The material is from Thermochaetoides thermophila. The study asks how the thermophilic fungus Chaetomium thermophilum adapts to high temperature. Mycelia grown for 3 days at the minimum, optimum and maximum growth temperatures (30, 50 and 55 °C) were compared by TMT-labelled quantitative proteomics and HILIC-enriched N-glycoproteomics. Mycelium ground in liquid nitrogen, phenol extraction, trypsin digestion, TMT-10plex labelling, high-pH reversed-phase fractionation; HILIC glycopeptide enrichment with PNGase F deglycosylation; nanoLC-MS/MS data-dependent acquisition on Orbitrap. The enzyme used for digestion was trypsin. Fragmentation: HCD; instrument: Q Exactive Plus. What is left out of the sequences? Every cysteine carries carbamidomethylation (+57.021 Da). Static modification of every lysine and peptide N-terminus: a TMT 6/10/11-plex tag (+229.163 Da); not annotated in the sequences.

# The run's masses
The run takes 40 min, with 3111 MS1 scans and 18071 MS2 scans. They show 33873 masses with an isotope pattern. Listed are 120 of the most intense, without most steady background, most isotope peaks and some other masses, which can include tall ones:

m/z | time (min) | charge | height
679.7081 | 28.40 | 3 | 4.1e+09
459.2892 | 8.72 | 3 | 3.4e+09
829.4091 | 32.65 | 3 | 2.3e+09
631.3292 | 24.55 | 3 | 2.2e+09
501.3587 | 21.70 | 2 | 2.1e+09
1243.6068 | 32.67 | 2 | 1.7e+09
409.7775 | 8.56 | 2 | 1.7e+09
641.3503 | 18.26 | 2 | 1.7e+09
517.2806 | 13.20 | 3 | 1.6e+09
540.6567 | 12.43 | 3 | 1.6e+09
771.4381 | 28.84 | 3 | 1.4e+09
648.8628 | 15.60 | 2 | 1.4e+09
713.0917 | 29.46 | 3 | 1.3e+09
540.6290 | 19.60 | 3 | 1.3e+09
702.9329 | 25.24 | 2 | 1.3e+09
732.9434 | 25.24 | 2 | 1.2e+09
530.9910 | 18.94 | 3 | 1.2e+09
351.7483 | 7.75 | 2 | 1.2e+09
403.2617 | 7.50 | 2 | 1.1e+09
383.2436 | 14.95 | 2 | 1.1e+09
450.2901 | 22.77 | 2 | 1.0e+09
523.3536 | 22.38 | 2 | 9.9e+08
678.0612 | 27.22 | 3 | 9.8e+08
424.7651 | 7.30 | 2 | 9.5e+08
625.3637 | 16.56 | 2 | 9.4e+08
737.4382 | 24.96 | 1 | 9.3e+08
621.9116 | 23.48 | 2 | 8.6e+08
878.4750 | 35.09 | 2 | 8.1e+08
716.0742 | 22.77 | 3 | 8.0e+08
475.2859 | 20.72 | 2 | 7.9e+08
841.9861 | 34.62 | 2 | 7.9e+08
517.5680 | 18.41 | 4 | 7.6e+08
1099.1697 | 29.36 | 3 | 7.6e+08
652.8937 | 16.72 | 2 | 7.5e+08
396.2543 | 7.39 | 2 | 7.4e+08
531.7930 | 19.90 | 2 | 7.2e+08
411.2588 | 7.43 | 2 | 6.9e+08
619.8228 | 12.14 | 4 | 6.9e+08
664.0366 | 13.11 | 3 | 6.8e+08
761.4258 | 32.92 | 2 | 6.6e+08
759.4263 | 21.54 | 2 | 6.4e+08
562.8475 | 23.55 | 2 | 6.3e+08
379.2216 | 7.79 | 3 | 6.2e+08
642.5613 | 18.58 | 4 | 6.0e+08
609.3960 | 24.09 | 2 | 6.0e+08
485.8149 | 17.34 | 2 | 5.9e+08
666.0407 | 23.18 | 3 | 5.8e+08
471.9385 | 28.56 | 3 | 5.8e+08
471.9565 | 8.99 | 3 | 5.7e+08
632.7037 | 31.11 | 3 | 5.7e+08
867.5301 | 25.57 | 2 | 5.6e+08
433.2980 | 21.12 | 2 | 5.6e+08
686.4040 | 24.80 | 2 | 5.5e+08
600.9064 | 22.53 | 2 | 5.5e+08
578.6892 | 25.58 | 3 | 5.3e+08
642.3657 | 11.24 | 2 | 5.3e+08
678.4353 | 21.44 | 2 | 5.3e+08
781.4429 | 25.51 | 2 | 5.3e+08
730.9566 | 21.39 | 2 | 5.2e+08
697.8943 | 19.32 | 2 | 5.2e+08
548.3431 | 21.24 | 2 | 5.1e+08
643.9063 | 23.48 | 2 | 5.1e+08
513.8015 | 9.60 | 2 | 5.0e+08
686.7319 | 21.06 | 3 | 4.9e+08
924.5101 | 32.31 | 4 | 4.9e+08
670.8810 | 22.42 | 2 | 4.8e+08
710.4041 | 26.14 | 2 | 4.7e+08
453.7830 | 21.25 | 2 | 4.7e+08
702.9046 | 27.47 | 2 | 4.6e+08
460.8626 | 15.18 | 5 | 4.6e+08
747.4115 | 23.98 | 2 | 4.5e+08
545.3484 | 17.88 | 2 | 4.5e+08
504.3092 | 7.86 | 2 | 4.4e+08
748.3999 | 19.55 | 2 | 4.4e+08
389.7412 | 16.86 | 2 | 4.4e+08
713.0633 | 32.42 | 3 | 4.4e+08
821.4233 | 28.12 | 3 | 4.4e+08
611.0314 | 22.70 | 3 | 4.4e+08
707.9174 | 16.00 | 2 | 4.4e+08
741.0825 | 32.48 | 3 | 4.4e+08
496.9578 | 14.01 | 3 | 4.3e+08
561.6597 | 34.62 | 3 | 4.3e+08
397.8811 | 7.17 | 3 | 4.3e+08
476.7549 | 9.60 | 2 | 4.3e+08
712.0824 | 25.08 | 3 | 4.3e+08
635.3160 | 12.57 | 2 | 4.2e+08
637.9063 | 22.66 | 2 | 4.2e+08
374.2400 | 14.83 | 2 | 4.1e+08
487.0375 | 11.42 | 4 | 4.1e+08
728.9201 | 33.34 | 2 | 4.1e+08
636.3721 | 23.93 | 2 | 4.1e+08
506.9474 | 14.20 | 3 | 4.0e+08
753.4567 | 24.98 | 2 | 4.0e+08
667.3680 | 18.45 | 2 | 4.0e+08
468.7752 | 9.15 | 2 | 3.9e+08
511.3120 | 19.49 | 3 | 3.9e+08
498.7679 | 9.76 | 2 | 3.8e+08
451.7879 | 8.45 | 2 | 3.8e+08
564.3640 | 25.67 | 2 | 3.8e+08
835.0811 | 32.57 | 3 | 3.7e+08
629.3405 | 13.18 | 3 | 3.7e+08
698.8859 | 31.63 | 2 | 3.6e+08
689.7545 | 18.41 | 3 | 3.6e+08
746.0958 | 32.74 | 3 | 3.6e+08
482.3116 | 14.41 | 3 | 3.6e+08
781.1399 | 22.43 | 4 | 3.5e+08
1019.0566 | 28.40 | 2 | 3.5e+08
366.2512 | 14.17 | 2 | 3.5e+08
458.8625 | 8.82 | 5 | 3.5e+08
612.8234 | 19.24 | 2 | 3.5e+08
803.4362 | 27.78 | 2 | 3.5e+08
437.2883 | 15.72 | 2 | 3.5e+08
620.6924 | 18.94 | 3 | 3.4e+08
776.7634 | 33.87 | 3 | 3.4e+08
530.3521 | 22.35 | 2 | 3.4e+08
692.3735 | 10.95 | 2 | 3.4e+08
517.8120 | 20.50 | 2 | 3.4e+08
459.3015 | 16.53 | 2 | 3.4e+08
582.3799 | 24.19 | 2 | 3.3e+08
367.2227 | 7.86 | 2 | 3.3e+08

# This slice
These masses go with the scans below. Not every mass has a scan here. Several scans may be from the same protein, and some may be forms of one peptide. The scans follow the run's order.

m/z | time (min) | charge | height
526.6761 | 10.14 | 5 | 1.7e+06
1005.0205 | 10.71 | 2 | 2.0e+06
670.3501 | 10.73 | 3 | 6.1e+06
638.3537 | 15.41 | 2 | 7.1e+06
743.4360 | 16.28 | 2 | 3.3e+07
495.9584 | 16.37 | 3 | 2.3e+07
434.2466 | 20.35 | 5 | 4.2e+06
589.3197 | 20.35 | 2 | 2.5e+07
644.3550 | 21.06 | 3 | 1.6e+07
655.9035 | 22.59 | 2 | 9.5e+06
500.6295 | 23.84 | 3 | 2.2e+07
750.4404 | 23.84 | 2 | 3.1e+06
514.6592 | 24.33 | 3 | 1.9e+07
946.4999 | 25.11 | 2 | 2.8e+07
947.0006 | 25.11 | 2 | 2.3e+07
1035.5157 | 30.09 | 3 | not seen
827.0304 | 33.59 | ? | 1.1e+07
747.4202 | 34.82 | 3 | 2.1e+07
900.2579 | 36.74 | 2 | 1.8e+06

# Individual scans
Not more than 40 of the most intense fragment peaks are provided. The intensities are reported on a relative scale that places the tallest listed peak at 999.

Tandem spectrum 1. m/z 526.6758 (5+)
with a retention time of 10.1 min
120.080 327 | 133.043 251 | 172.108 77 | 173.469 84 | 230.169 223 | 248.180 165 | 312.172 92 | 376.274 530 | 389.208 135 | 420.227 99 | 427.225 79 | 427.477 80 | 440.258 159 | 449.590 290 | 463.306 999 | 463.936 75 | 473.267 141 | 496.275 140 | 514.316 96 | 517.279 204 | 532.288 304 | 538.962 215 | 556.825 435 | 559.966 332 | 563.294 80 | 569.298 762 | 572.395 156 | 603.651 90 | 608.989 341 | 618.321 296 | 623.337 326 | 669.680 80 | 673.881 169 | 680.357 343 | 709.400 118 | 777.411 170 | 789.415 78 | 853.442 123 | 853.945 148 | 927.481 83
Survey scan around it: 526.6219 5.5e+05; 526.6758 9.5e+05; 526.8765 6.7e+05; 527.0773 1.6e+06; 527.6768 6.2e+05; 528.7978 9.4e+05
Possible identities:
* THTGEKPHACQFPGCSK | high, 99%
Protein: Carbon catabolite repressor (CTHT_0038780, G0S8N7, Chaetomium thermophilum)
Fragment matches:
m/z 120.080: F immonium
m/z 133.043: C(cam) immonium
m/z 230.169: whole tag
m/z 312.172: y3++
m/z 376.274: y1+
m/z 389.208: y5++
m/z 449.590: b8+++
m/z 463.306: y2+
m/z 473.267: b9+++
m/z 556.825: b6++
m/z 569.298: b11+++
m/z 618.321: b12+++
m/z 623.337: y3+
m/z 669.680: b14+++
m/z 673.881: b8++
m/z 680.357: y4+
m/z 709.400: b9++
m/z 777.411: y5+
m/z 789.415: b10++
m/z 853.442: b11++
m/z 853.945: b11++ 13C

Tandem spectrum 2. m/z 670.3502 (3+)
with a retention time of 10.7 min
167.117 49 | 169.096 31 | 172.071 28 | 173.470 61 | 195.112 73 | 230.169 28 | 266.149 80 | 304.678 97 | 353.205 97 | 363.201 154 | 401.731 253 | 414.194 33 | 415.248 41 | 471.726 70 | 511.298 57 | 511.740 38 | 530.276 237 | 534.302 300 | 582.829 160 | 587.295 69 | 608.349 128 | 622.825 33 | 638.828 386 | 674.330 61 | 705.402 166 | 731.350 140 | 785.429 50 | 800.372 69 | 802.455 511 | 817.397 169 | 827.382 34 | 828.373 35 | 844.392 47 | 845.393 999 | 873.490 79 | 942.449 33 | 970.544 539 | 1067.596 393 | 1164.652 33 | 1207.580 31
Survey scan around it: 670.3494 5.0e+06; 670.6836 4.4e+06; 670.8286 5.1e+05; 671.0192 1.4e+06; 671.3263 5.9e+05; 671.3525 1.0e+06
Possible identities:
* GAGN(+0.98)GSGNPPPAPPPPAPAR | high, 99%
Protein: AAA+ ATPase domain-containing protein (CTHT_0001590, G0RZ38, Chaetomium thermophilum)
Fragment matches:
m/z 167.117: internal-PP-CO
m/z 169.096: internal-PA
m/z 172.071: internal-GN
m/z 195.112: internal-PP
m/z 230.169: whole tag
m/z 266.149: internal-PPA
m/z 304.678: y6++
m/z 353.205: y7++
m/z 363.201: internal-PPPA
m/z 401.731: y8++
m/z 415.248: b3+
m/z 511.298: y5+
m/z 530.276: b4+
m/z 534.302: y11++
m/z 582.829: y12++
m/z 587.295: b5+
m/z 608.349: y6+
m/z 674.330: b6+
m/z 705.402: y7+
m/z 731.350: b7+
m/z 785.429: y8-NH3+
m/z 802.455: y8+
m/z 817.397: y18-H2O++
m/z 827.382: b8-H2O+
m/z 828.373: b8-NH3+
m/z 845.393: b8+
m/z 873.490: y9+
m/z 942.449: b9+
m/z 970.544: y10+
m/z 1067.596: y11+
m/z 1164.652: y12+
m/z 1207.580: b12+

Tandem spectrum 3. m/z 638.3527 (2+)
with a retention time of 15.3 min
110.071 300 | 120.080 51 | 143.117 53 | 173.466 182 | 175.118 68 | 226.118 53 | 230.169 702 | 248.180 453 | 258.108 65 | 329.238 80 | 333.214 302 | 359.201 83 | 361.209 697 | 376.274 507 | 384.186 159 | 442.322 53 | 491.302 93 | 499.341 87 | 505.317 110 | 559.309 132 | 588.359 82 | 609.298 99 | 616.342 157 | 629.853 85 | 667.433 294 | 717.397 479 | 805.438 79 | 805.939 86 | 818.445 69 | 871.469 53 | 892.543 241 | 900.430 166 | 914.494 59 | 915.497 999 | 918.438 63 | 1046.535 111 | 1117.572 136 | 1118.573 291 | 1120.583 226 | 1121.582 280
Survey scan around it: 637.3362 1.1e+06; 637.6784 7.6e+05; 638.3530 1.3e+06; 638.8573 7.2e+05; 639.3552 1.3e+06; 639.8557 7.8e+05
Possible identities:
* MPTPEDK | high, 98%
Protein: Histone acetyltransferase type B catalytic subunit (CTHT_0069790, G0SHF0, Chaetomium thermophilum)
Fragment matches:
m/z 230.169: whole tag
m/z 333.214: a1+
m/z 359.201: y4++
m/z 361.209: b1+
m/z 376.274: y1+
m/z 491.302: y2+
m/z 559.309: b3+
m/z 717.397: y4+
m/z 818.445: y5+
m/z 900.430: b6+
m/z 915.497: y6+

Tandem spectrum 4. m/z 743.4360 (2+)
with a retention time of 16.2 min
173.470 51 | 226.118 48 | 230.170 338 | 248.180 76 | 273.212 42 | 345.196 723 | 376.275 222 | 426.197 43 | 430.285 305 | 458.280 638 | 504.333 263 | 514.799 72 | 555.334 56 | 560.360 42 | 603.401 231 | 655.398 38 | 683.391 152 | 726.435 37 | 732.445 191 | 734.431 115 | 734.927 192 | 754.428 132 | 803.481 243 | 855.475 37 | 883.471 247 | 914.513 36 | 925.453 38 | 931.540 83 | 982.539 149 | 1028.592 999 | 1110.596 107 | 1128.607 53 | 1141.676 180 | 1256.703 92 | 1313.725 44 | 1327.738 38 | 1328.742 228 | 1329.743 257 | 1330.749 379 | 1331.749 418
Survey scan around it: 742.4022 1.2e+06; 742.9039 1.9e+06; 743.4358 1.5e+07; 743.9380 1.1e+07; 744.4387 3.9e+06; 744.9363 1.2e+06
Possible identities:
* DLPQAEVQK | high, 99%
Protein: Fatty acid synthase subunit beta (CTHT_0037750, G0S867, Chaetomium thermophilum)
Fragment matches:
m/z 226.118: internal-PQ
m/z 230.170: whole tag
m/z 345.196: b1+
m/z 376.275: y1+
m/z 426.197: internal-PQAE
m/z 430.285: a2+
m/z 458.280: b2+
m/z 504.333: y2+
m/z 514.799: y7++
m/z 555.334: b3+
m/z 603.401: y3+
m/z 655.398: a4+
m/z 683.391: b4+
m/z 726.435: a5+
m/z 732.445: y4+
m/z 734.431: precursor-H2O++
m/z 734.927: precursor-NH3++
m/z 754.428: b5+
m/z 803.481: y5+
m/z 855.475: a6+
m/z 883.471: b6+
m/z 914.513: y6-NH3+
m/z 931.540: y6+
m/z 982.539: b7+
m/z 1028.592: y7+
m/z 1110.596: b8+
m/z 1141.676: y8+

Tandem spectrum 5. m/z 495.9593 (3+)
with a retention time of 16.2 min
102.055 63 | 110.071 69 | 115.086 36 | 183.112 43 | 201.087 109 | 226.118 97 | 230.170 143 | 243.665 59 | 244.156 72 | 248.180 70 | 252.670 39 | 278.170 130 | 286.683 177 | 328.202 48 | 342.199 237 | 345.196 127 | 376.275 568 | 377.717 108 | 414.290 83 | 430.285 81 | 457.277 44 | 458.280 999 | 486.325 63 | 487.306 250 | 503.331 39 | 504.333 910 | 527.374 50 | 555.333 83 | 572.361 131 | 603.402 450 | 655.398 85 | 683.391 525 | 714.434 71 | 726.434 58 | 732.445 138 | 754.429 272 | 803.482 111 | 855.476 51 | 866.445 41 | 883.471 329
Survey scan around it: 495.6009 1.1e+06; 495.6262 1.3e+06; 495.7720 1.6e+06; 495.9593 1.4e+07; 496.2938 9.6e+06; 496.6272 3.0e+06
The same neutral mass as scan 4, at another charge and at about the same time. Shared peaks include scan 4's b4+, b5+, b6+, y1+, y2+, y3+, y4+ and y5+.
Possible identities:
* DLPQAEVQK | high, 99%
Protein: Fatty acid synthase subunit beta (CTHT_0037750, G0S867, Chaetomium thermophilum)
Fragment matches:
m/z 102.055: E immonium
m/z 201.087: internal-AE
m/z 226.118: internal-PQ
m/z 230.170: whole tag
m/z 244.156: y2-NH3++
m/z 252.670: y2++
m/z 345.196: b1+
m/z 376.275: y1+
m/z 430.285: a2+
m/z 458.280: b2+
m/z 486.325: y2-H2O+
m/z 487.306: y2-NH3+
m/z 504.333: y2+
m/z 555.333: b3+
m/z 603.402: y3+
m/z 655.398: a4+
m/z 683.391: b4+
m/z 714.434: y4-H2O+
m/z 726.434: a5+
m/z 732.445: y4+
m/z 754.429: b5+
m/z 803.482: y5+
m/z 855.476: a6+
m/z 866.445: b6-NH3+
m/z 883.471: b6+

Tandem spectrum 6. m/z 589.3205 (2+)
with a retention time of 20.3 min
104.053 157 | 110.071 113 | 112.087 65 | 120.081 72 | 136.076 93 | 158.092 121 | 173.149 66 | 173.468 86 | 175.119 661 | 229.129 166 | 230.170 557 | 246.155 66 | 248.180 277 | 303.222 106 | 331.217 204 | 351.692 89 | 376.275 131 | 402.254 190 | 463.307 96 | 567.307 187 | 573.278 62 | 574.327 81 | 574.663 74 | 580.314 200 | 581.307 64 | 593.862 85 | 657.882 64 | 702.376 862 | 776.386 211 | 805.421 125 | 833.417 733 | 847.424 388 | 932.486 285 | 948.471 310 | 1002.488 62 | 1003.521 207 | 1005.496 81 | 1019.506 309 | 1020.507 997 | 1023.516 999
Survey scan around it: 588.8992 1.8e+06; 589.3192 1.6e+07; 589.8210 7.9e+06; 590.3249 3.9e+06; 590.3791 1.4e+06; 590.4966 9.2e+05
Possible identities:
* TAWNMVAR | high, 99%
Protein: AAA+ ATPase domain-containing protein (CTHT_0001590, G0RZ38, Chaetomium thermophilum)
Fragment matches:
m/z 104.053: M immonium
m/z 112.087: R-NH3 immonium
m/z 158.092: y1-NH3+
m/z 175.119: y1+
m/z 229.129: y2-NH3+
m/z 230.170: whole tag
m/z 246.155: y2+
m/z 303.222: a1+
m/z 331.217: b1+
m/z 402.254: b2+
m/z 573.278: y5-NH3+
m/z 580.314: precursor-H2O++
m/z 702.376: b4+
m/z 776.386: y6+
m/z 805.421: a5+
m/z 833.417: b5+
m/z 847.424: y7+
m/z 932.486: b6+
m/z 1003.521: b7+

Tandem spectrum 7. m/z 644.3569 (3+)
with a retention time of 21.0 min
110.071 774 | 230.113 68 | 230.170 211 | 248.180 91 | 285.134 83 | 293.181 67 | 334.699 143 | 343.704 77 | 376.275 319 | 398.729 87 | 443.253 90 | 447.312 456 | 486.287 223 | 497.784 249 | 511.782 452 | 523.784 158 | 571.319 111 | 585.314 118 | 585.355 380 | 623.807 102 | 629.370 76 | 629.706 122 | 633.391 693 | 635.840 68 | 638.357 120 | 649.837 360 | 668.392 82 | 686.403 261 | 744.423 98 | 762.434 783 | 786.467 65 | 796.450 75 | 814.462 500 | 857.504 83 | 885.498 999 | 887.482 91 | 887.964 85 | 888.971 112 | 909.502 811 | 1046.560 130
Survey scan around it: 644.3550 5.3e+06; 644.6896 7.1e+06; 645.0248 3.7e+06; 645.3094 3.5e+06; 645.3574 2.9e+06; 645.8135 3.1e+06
Possible identities:
* ANAVTQAHFEWAK | high, 99%
Protein: AAA+ ATPase domain-containing protein (CTHT_0001590, G0RZ38, Chaetomium thermophilum)
Fragment matches:
m/z 110.071: H immonium
m/z 230.113: internal-TQ
m/z 230.170: whole tag
m/z 285.134: internal-HF
m/z 376.275: y1+
m/z 447.312: y2+
m/z 486.287: b3+
m/z 511.782: b8++
m/z 523.784: y6++
m/z 585.314: b9++
m/z 585.355: b4+
m/z 633.391: y3+
m/z 638.357: precursor-H2O+++
m/z 649.837: b10++
m/z 668.392: b5-H2O+
m/z 686.403: b5+
m/z 744.423: y4-H2O+
m/z 762.434: y4+
m/z 786.467: a6+
m/z 796.450: b6-H2O+
m/z 814.462: b6+
m/z 857.504: a7+
m/z 885.498: b7+
m/z 909.502: y5+
m/z 1046.560: y6+

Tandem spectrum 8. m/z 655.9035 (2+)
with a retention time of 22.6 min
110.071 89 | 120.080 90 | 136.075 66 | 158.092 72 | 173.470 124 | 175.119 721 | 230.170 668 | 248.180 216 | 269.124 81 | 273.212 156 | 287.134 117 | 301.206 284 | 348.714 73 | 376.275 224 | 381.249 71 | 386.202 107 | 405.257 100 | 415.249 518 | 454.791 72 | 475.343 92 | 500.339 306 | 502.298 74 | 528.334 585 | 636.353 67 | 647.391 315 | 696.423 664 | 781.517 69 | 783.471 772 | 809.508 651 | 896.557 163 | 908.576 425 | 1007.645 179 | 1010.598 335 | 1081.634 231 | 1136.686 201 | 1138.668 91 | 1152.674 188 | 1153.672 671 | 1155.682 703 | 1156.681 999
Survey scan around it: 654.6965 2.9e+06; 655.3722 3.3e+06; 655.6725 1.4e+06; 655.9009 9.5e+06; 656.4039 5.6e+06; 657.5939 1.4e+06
Possible identities:
* ANLPAIVVER | high, 99%
Protein: AAA+ ATPase domain-containing protein (CTHT_0001590, G0RZ38, Chaetomium thermophilum)
Fragment matches:
m/z 158.092: y1-NH3+
m/z 175.119: y1+
m/z 230.170: whole tag
m/z 273.212: a1+
m/z 287.134: y2-NH3+
m/z 301.206: b1+
m/z 381.249: internal-PAIV
m/z 386.202: y3-NH3+
m/z 415.249: b2+
m/z 500.339: a3+
m/z 502.298: y4+
m/z 528.334: b3+
m/z 647.391: precursor-NH3++
m/z 696.423: b5+
m/z 781.517: a6+
m/z 783.471: y7+
m/z 809.508: b6+
m/z 896.557: y8+
m/z 908.576: b7+
m/z 1007.645: b8+
m/z 1010.598: y9+
m/z 1136.686: b9+

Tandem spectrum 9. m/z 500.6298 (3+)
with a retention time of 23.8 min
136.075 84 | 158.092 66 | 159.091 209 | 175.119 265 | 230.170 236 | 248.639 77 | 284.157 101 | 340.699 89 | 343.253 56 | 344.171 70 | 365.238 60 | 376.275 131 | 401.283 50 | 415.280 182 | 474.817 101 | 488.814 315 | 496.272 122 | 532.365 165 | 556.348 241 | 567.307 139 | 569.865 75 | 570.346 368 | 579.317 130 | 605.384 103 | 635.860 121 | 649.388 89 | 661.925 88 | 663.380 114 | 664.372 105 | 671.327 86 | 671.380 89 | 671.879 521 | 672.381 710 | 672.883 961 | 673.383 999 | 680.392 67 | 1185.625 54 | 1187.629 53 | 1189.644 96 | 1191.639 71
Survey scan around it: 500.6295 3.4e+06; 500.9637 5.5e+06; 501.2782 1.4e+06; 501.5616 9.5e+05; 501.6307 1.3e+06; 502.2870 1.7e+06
Possible identities:
* IKEFYWR | high, 98%
Protein: Fatty acid synthase subunit beta (CTHT_0037750, G0S867, Chaetomium thermophilum)
Fragment matches:
m/z 136.075: Y immonium
m/z 158.092: y1-NH3+
m/z 159.091: W immonium
m/z 175.119: y1+
m/z 230.170: whole tag
m/z 343.253: b1+
m/z 344.171: y2-NH3+
m/z 415.280: b3++
m/z 488.814: b4++
m/z 570.346: b5++
m/z 579.317: y6++
m/z 663.380: b6++
m/z 671.327: y4+

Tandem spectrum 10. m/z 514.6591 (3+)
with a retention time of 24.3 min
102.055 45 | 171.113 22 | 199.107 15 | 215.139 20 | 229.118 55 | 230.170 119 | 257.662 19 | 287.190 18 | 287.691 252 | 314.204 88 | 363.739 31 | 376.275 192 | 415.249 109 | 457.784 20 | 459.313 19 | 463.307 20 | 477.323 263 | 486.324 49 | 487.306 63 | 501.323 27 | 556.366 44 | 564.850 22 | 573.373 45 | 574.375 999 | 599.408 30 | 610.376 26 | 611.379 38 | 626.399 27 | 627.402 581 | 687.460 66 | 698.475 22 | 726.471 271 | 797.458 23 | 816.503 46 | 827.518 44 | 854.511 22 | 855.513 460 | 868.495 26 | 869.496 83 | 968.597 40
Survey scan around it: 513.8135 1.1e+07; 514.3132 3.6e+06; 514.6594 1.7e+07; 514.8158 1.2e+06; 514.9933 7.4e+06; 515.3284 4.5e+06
Possible identities:
* GQVLVELPTK | high, 99%
Protein: Fatty acid synthase subunit beta (CTHT_0037750, G0S867, Chaetomium thermophilum)
Fragment matches:
m/z 102.055: E immonium
m/z 171.113: internal-PT-CO
m/z 199.107: internal-PT
m/z 229.118: internal-VE
m/z 230.170: whole tag
m/z 287.190: b1+
m/z 287.691: y3++
m/z 376.275: y1+
m/z 415.249: b2+
m/z 459.313: y2-H2O+
m/z 477.323: y2+
m/z 486.324: a3+
m/z 556.366: y3-H2O+
m/z 574.375: y3+
m/z 599.408: a4+
m/z 610.376: b4-NH3+
m/z 627.402: b4+
m/z 687.460: y4+
m/z 698.475: a5+
m/z 726.471: b5+
m/z 816.503: y5+
m/z 827.518: a6+
m/z 855.513: b6+
m/z 968.597: b7+

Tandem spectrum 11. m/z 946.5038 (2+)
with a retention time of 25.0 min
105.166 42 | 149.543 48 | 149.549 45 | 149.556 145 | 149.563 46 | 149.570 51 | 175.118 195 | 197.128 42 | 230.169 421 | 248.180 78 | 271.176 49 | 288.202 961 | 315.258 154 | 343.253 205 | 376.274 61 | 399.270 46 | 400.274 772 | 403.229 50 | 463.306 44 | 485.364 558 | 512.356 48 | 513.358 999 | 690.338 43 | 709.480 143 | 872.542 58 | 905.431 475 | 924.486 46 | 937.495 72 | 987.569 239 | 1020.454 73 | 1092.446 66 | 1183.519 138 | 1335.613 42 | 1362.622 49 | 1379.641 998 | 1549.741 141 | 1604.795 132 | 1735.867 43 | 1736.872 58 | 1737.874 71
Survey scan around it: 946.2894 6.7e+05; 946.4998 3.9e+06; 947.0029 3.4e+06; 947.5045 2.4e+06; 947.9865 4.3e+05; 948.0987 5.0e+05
Possible identities:
* LGIPVYDTNTGEDIR | high, 99%
Protein: Fatty acid synthase subunit beta (CTHT_0037750, G0S867, Chaetomium thermophilum)
Fragment matches:
m/z 175.118: y1+
m/z 197.128: internal-PV
m/z 230.169: whole tag
m/z 271.176: y2-NH3+
m/z 288.202: y2+
m/z 315.258: a1+
m/z 343.253: b1+
m/z 400.274: b2+
m/z 403.229: y3+
m/z 485.364: a3+
m/z 513.358: b3+
m/z 690.338: y6+
m/z 709.480: b5+
m/z 872.542: b6+
m/z 905.431: y8+
m/z 937.495: precursor-H2O++
m/z 987.569: b7+
m/z 1020.454: y9+
m/z 1183.519: y10+
m/z 1362.622: y12-NH3+
m/z 1379.641: y12+
m/z 1549.741: y14+
m/z 1604.795: b13+

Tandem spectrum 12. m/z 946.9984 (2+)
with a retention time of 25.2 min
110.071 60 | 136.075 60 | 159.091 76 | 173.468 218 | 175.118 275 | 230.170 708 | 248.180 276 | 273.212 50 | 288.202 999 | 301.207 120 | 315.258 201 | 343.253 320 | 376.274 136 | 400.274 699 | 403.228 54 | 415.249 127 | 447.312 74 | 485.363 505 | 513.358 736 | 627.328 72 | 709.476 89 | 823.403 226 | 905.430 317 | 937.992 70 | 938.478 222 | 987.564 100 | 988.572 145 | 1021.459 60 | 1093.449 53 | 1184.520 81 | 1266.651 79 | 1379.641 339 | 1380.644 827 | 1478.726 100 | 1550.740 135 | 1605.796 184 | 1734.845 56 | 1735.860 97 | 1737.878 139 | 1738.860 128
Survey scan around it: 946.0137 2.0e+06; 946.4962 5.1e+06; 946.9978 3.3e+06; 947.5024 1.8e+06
Possible identities:
* LGIPVYDTNTGEDIR via the M+1 peak | fairly high, 95%
Protein: Fatty acid synthase subunit beta (CTHT_0037750, G0S867, Chaetomium thermophilum)
Fragment matches:
m/z 136.075: Y immonium
m/z 175.118: y1+
m/z 230.170: whole tag
m/z 288.202: y2+
m/z 315.258: a1+
m/z 343.253: b1+
m/z 400.274: b2+
m/z 403.228: y3+
m/z 485.363: a3+
m/z 513.358: b3+
m/z 709.476: b5+
m/z 905.430: y8+
m/z 937.992: precursor-NH3++
m/z 987.564: b7+
m/z 988.572: b7+ 13C
m/z 1379.641: y12+
m/z 1380.644: y12+ 13C

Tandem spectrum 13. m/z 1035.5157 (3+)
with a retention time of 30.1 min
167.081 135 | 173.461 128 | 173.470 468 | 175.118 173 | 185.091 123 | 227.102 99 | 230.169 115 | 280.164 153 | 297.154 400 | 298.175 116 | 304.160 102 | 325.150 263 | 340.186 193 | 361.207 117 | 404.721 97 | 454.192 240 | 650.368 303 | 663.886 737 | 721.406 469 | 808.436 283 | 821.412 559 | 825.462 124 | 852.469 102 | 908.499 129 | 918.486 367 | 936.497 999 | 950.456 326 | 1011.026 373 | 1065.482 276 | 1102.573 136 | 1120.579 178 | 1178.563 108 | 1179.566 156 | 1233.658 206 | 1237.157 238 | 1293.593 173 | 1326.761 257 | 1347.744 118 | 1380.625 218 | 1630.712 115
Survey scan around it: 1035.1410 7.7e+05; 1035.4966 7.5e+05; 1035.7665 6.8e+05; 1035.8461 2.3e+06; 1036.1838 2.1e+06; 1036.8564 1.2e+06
Possible identities:
* FTTAASQPSLIQSYSDLDEPYSAVER | high, 99%
Protein: Fatty acid synthase subunit beta (CTHT_0037750, G0S867, Chaetomium thermophilum)
Fragment matches:
m/z 167.081: internal-PS-H2O
m/z 175.118: y1+
m/z 185.091: internal-PS
m/z 227.102: internal-EP
m/z 230.169: whole tag
m/z 280.164: internal-PSL-H2O
m/z 298.175: internal-PSL
m/z 304.160: y2+
m/z 650.368: b4+
m/z 721.406: b5+
m/z 808.436: b6+
m/z 821.412: y7+
m/z 908.499: a7+
m/z 918.486: b7-H2O+
m/z 936.497: b7+
m/z 950.456: y8+
m/z 1065.482: y9+
m/z 1102.573: b9-H2O+
m/z 1120.579: b9+
m/z 1178.563: y10+
m/z 1179.566: y10+ 13C
m/z 1233.658: b10+
m/z 1293.593: y11+
m/z 1380.625: y12+
m/z 1630.712: y14+

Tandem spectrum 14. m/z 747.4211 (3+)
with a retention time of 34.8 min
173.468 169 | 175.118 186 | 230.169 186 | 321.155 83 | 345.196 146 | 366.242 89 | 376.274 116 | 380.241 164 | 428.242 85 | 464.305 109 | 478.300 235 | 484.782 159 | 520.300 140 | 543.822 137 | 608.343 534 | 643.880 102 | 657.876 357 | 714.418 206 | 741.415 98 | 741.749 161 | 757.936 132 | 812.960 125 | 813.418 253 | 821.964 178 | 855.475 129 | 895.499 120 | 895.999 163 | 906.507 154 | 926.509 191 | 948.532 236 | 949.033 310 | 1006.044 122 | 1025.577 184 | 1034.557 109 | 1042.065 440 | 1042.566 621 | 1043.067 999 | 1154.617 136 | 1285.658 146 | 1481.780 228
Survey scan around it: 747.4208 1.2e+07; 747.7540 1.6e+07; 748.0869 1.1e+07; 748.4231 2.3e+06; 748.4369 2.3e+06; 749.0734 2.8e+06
Possible identities:
* DGKPVMEVISQFLYR | high, 99%
Protein: Fatty acid synthase subunit beta (CTHT_0037750, G0S867, Chaetomium thermophilum)
Fragment matches:
m/z 175.118: y1+
m/z 230.169: whole tag
m/z 321.155: y2-NH3+
m/z 345.196: b1+
m/z 380.241: b3++
m/z 478.300: b5++
m/z 543.822: b6++
m/z 608.343: b7++
m/z 657.876: b8++
m/z 714.418: b9++
m/z 741.415: precursor-H2O+++
m/z 741.749: precursor-NH3+++
m/z 757.936: b10++
m/z 812.960: b11-H2O++
m/z 813.418: y6+
m/z 821.964: b11++
m/z 895.499: b12++
m/z 895.999: b12++ 13C
m/z 926.509: y7+
m/z 948.532: y14++
m/z 949.033: y14++ 13C
m/z 1025.577: y8+
m/z 1154.617: y9+
m/z 1285.658: y10+
m/z 1481.780: y12+

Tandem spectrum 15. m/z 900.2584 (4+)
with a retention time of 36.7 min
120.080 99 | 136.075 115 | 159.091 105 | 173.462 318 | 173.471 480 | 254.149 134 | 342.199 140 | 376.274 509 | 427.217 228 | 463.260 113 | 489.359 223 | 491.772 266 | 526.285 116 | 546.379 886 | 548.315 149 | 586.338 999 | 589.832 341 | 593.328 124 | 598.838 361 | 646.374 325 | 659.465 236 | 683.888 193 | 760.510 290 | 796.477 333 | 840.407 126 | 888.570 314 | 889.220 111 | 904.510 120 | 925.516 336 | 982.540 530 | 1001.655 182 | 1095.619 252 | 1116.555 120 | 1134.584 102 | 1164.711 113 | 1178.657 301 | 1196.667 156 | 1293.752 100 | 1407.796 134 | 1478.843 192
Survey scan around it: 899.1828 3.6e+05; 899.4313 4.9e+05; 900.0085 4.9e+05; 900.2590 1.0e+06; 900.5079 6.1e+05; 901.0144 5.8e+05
Possible identities:
* AEGVPIEGLTIGAGVPSIEVANEYIQTLGLK via the M+1 peak | high, 99%
Protein: Fatty acid synthase subunit beta (CTHT_0037750, G0S867, Chaetomium thermophilum)
Fragment matches:
m/z 136.075: Y immonium
m/z 254.149: internal-GVP
m/z 342.199: internal-IEV
m/z 376.274: y1+
m/z 427.217: internal-PSIE
m/z 489.359: y2+
m/z 526.285: internal-PSIEV
m/z 546.379: y3+
m/z 586.338: b4+
m/z 659.465: y4+
m/z 760.510: y5+
m/z 796.477: b6+
m/z 888.570: y6+
m/z 925.516: b7+
m/z 982.540: b8+
m/z 1001.655: y7+
m/z 1095.619: b9+
m/z 1164.711: y8+
m/z 1178.657: b10-H2O+
m/z 1196.667: b10+
m/z 1293.752: y9+
m/z 1407.796: y10+
m/z 1478.843: y11+

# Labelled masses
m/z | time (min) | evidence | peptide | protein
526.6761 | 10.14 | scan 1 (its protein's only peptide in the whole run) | THTGEKPHACQFPGCSK | Carbon catabolite repressor (G0S8N7) (rests on one peptide)
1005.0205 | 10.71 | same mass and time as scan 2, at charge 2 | GAGN(+0.98)GSGNPPPAPPPPAPAR | AAA+ ATPase domain-containing protein (G0RZ38)
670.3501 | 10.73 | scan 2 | GAGN(+0.98)GSGNPPPAPPPPAPAR | AAA+ ATPase domain-containing protein (G0RZ38)
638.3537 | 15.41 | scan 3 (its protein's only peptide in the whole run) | MPTPEDK | Histone acetyltransferase type B catalytic subunit (G0SHF0) (rests on one peptide)
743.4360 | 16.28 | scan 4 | DLPQAEVQK | Fatty acid synthase subunit beta (G0S867)
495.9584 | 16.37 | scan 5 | DLPQAEVQK | Fatty acid synthase subunit beta (G0S867)
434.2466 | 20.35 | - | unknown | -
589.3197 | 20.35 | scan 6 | TAWNMVAR | AAA+ ATPase domain-containing protein (G0RZ38)
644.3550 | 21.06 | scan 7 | ANAVTQAHFEWAK | AAA+ ATPase domain-containing protein (G0RZ38)
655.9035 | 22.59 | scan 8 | ANLPAIVVER | AAA+ ATPase domain-containing protein (G0RZ38)
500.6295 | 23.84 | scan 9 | IKEFYWR | Fatty acid synthase subunit beta (G0S867)
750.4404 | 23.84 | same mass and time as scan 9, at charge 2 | IKEFYWR | Fatty acid synthase subunit beta (G0S867)
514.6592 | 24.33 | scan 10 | GQVLVELPTK | Fatty acid synthase subunit beta (G0S867)
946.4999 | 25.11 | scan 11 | LGIPVYDTNTGEDIR | Fatty acid synthase subunit beta (G0S867)
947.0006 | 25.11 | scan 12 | LGIPVYDTNTGEDIR via the M+1 peak | Fatty acid synthase subunit beta (G0S867)
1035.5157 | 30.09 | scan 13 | FTTAASQPSLIQSYSDLDEPYSAVER | Fatty acid synthase subunit beta (G0S867)
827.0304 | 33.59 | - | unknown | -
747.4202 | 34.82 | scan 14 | DGKPVMEVISQFLYR | Fatty acid synthase subunit beta (G0S867)
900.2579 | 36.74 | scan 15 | AEGVPIEGLTIGAGVPSIEVANEYIQTLGLK via the M+1 peak | Fatty acid synthase subunit beta (G0S867)

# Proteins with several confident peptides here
- Scans 2, 6, 7 and 8: 4 peptides of AAA+ ATPase domain-containing protein (CTHT_0001590, G0RZ38, Chaetomium thermophilum). These scans cover residues 204-213, 580-592, 703-710 and 826-845 of its 865 residues.
- Scans 4, 5, 9, 10, 11, 12, 13, 14 and 15: 7 peptides of Fatty acid synthase subunit beta (CTHT_0037750, G0S867, Chaetomium thermophilum). These scans cover residues 355-363, 465-479, 683-713, 971-996, 1285-1291, 1423-1437 and 1514-1523 of its 2122 residues.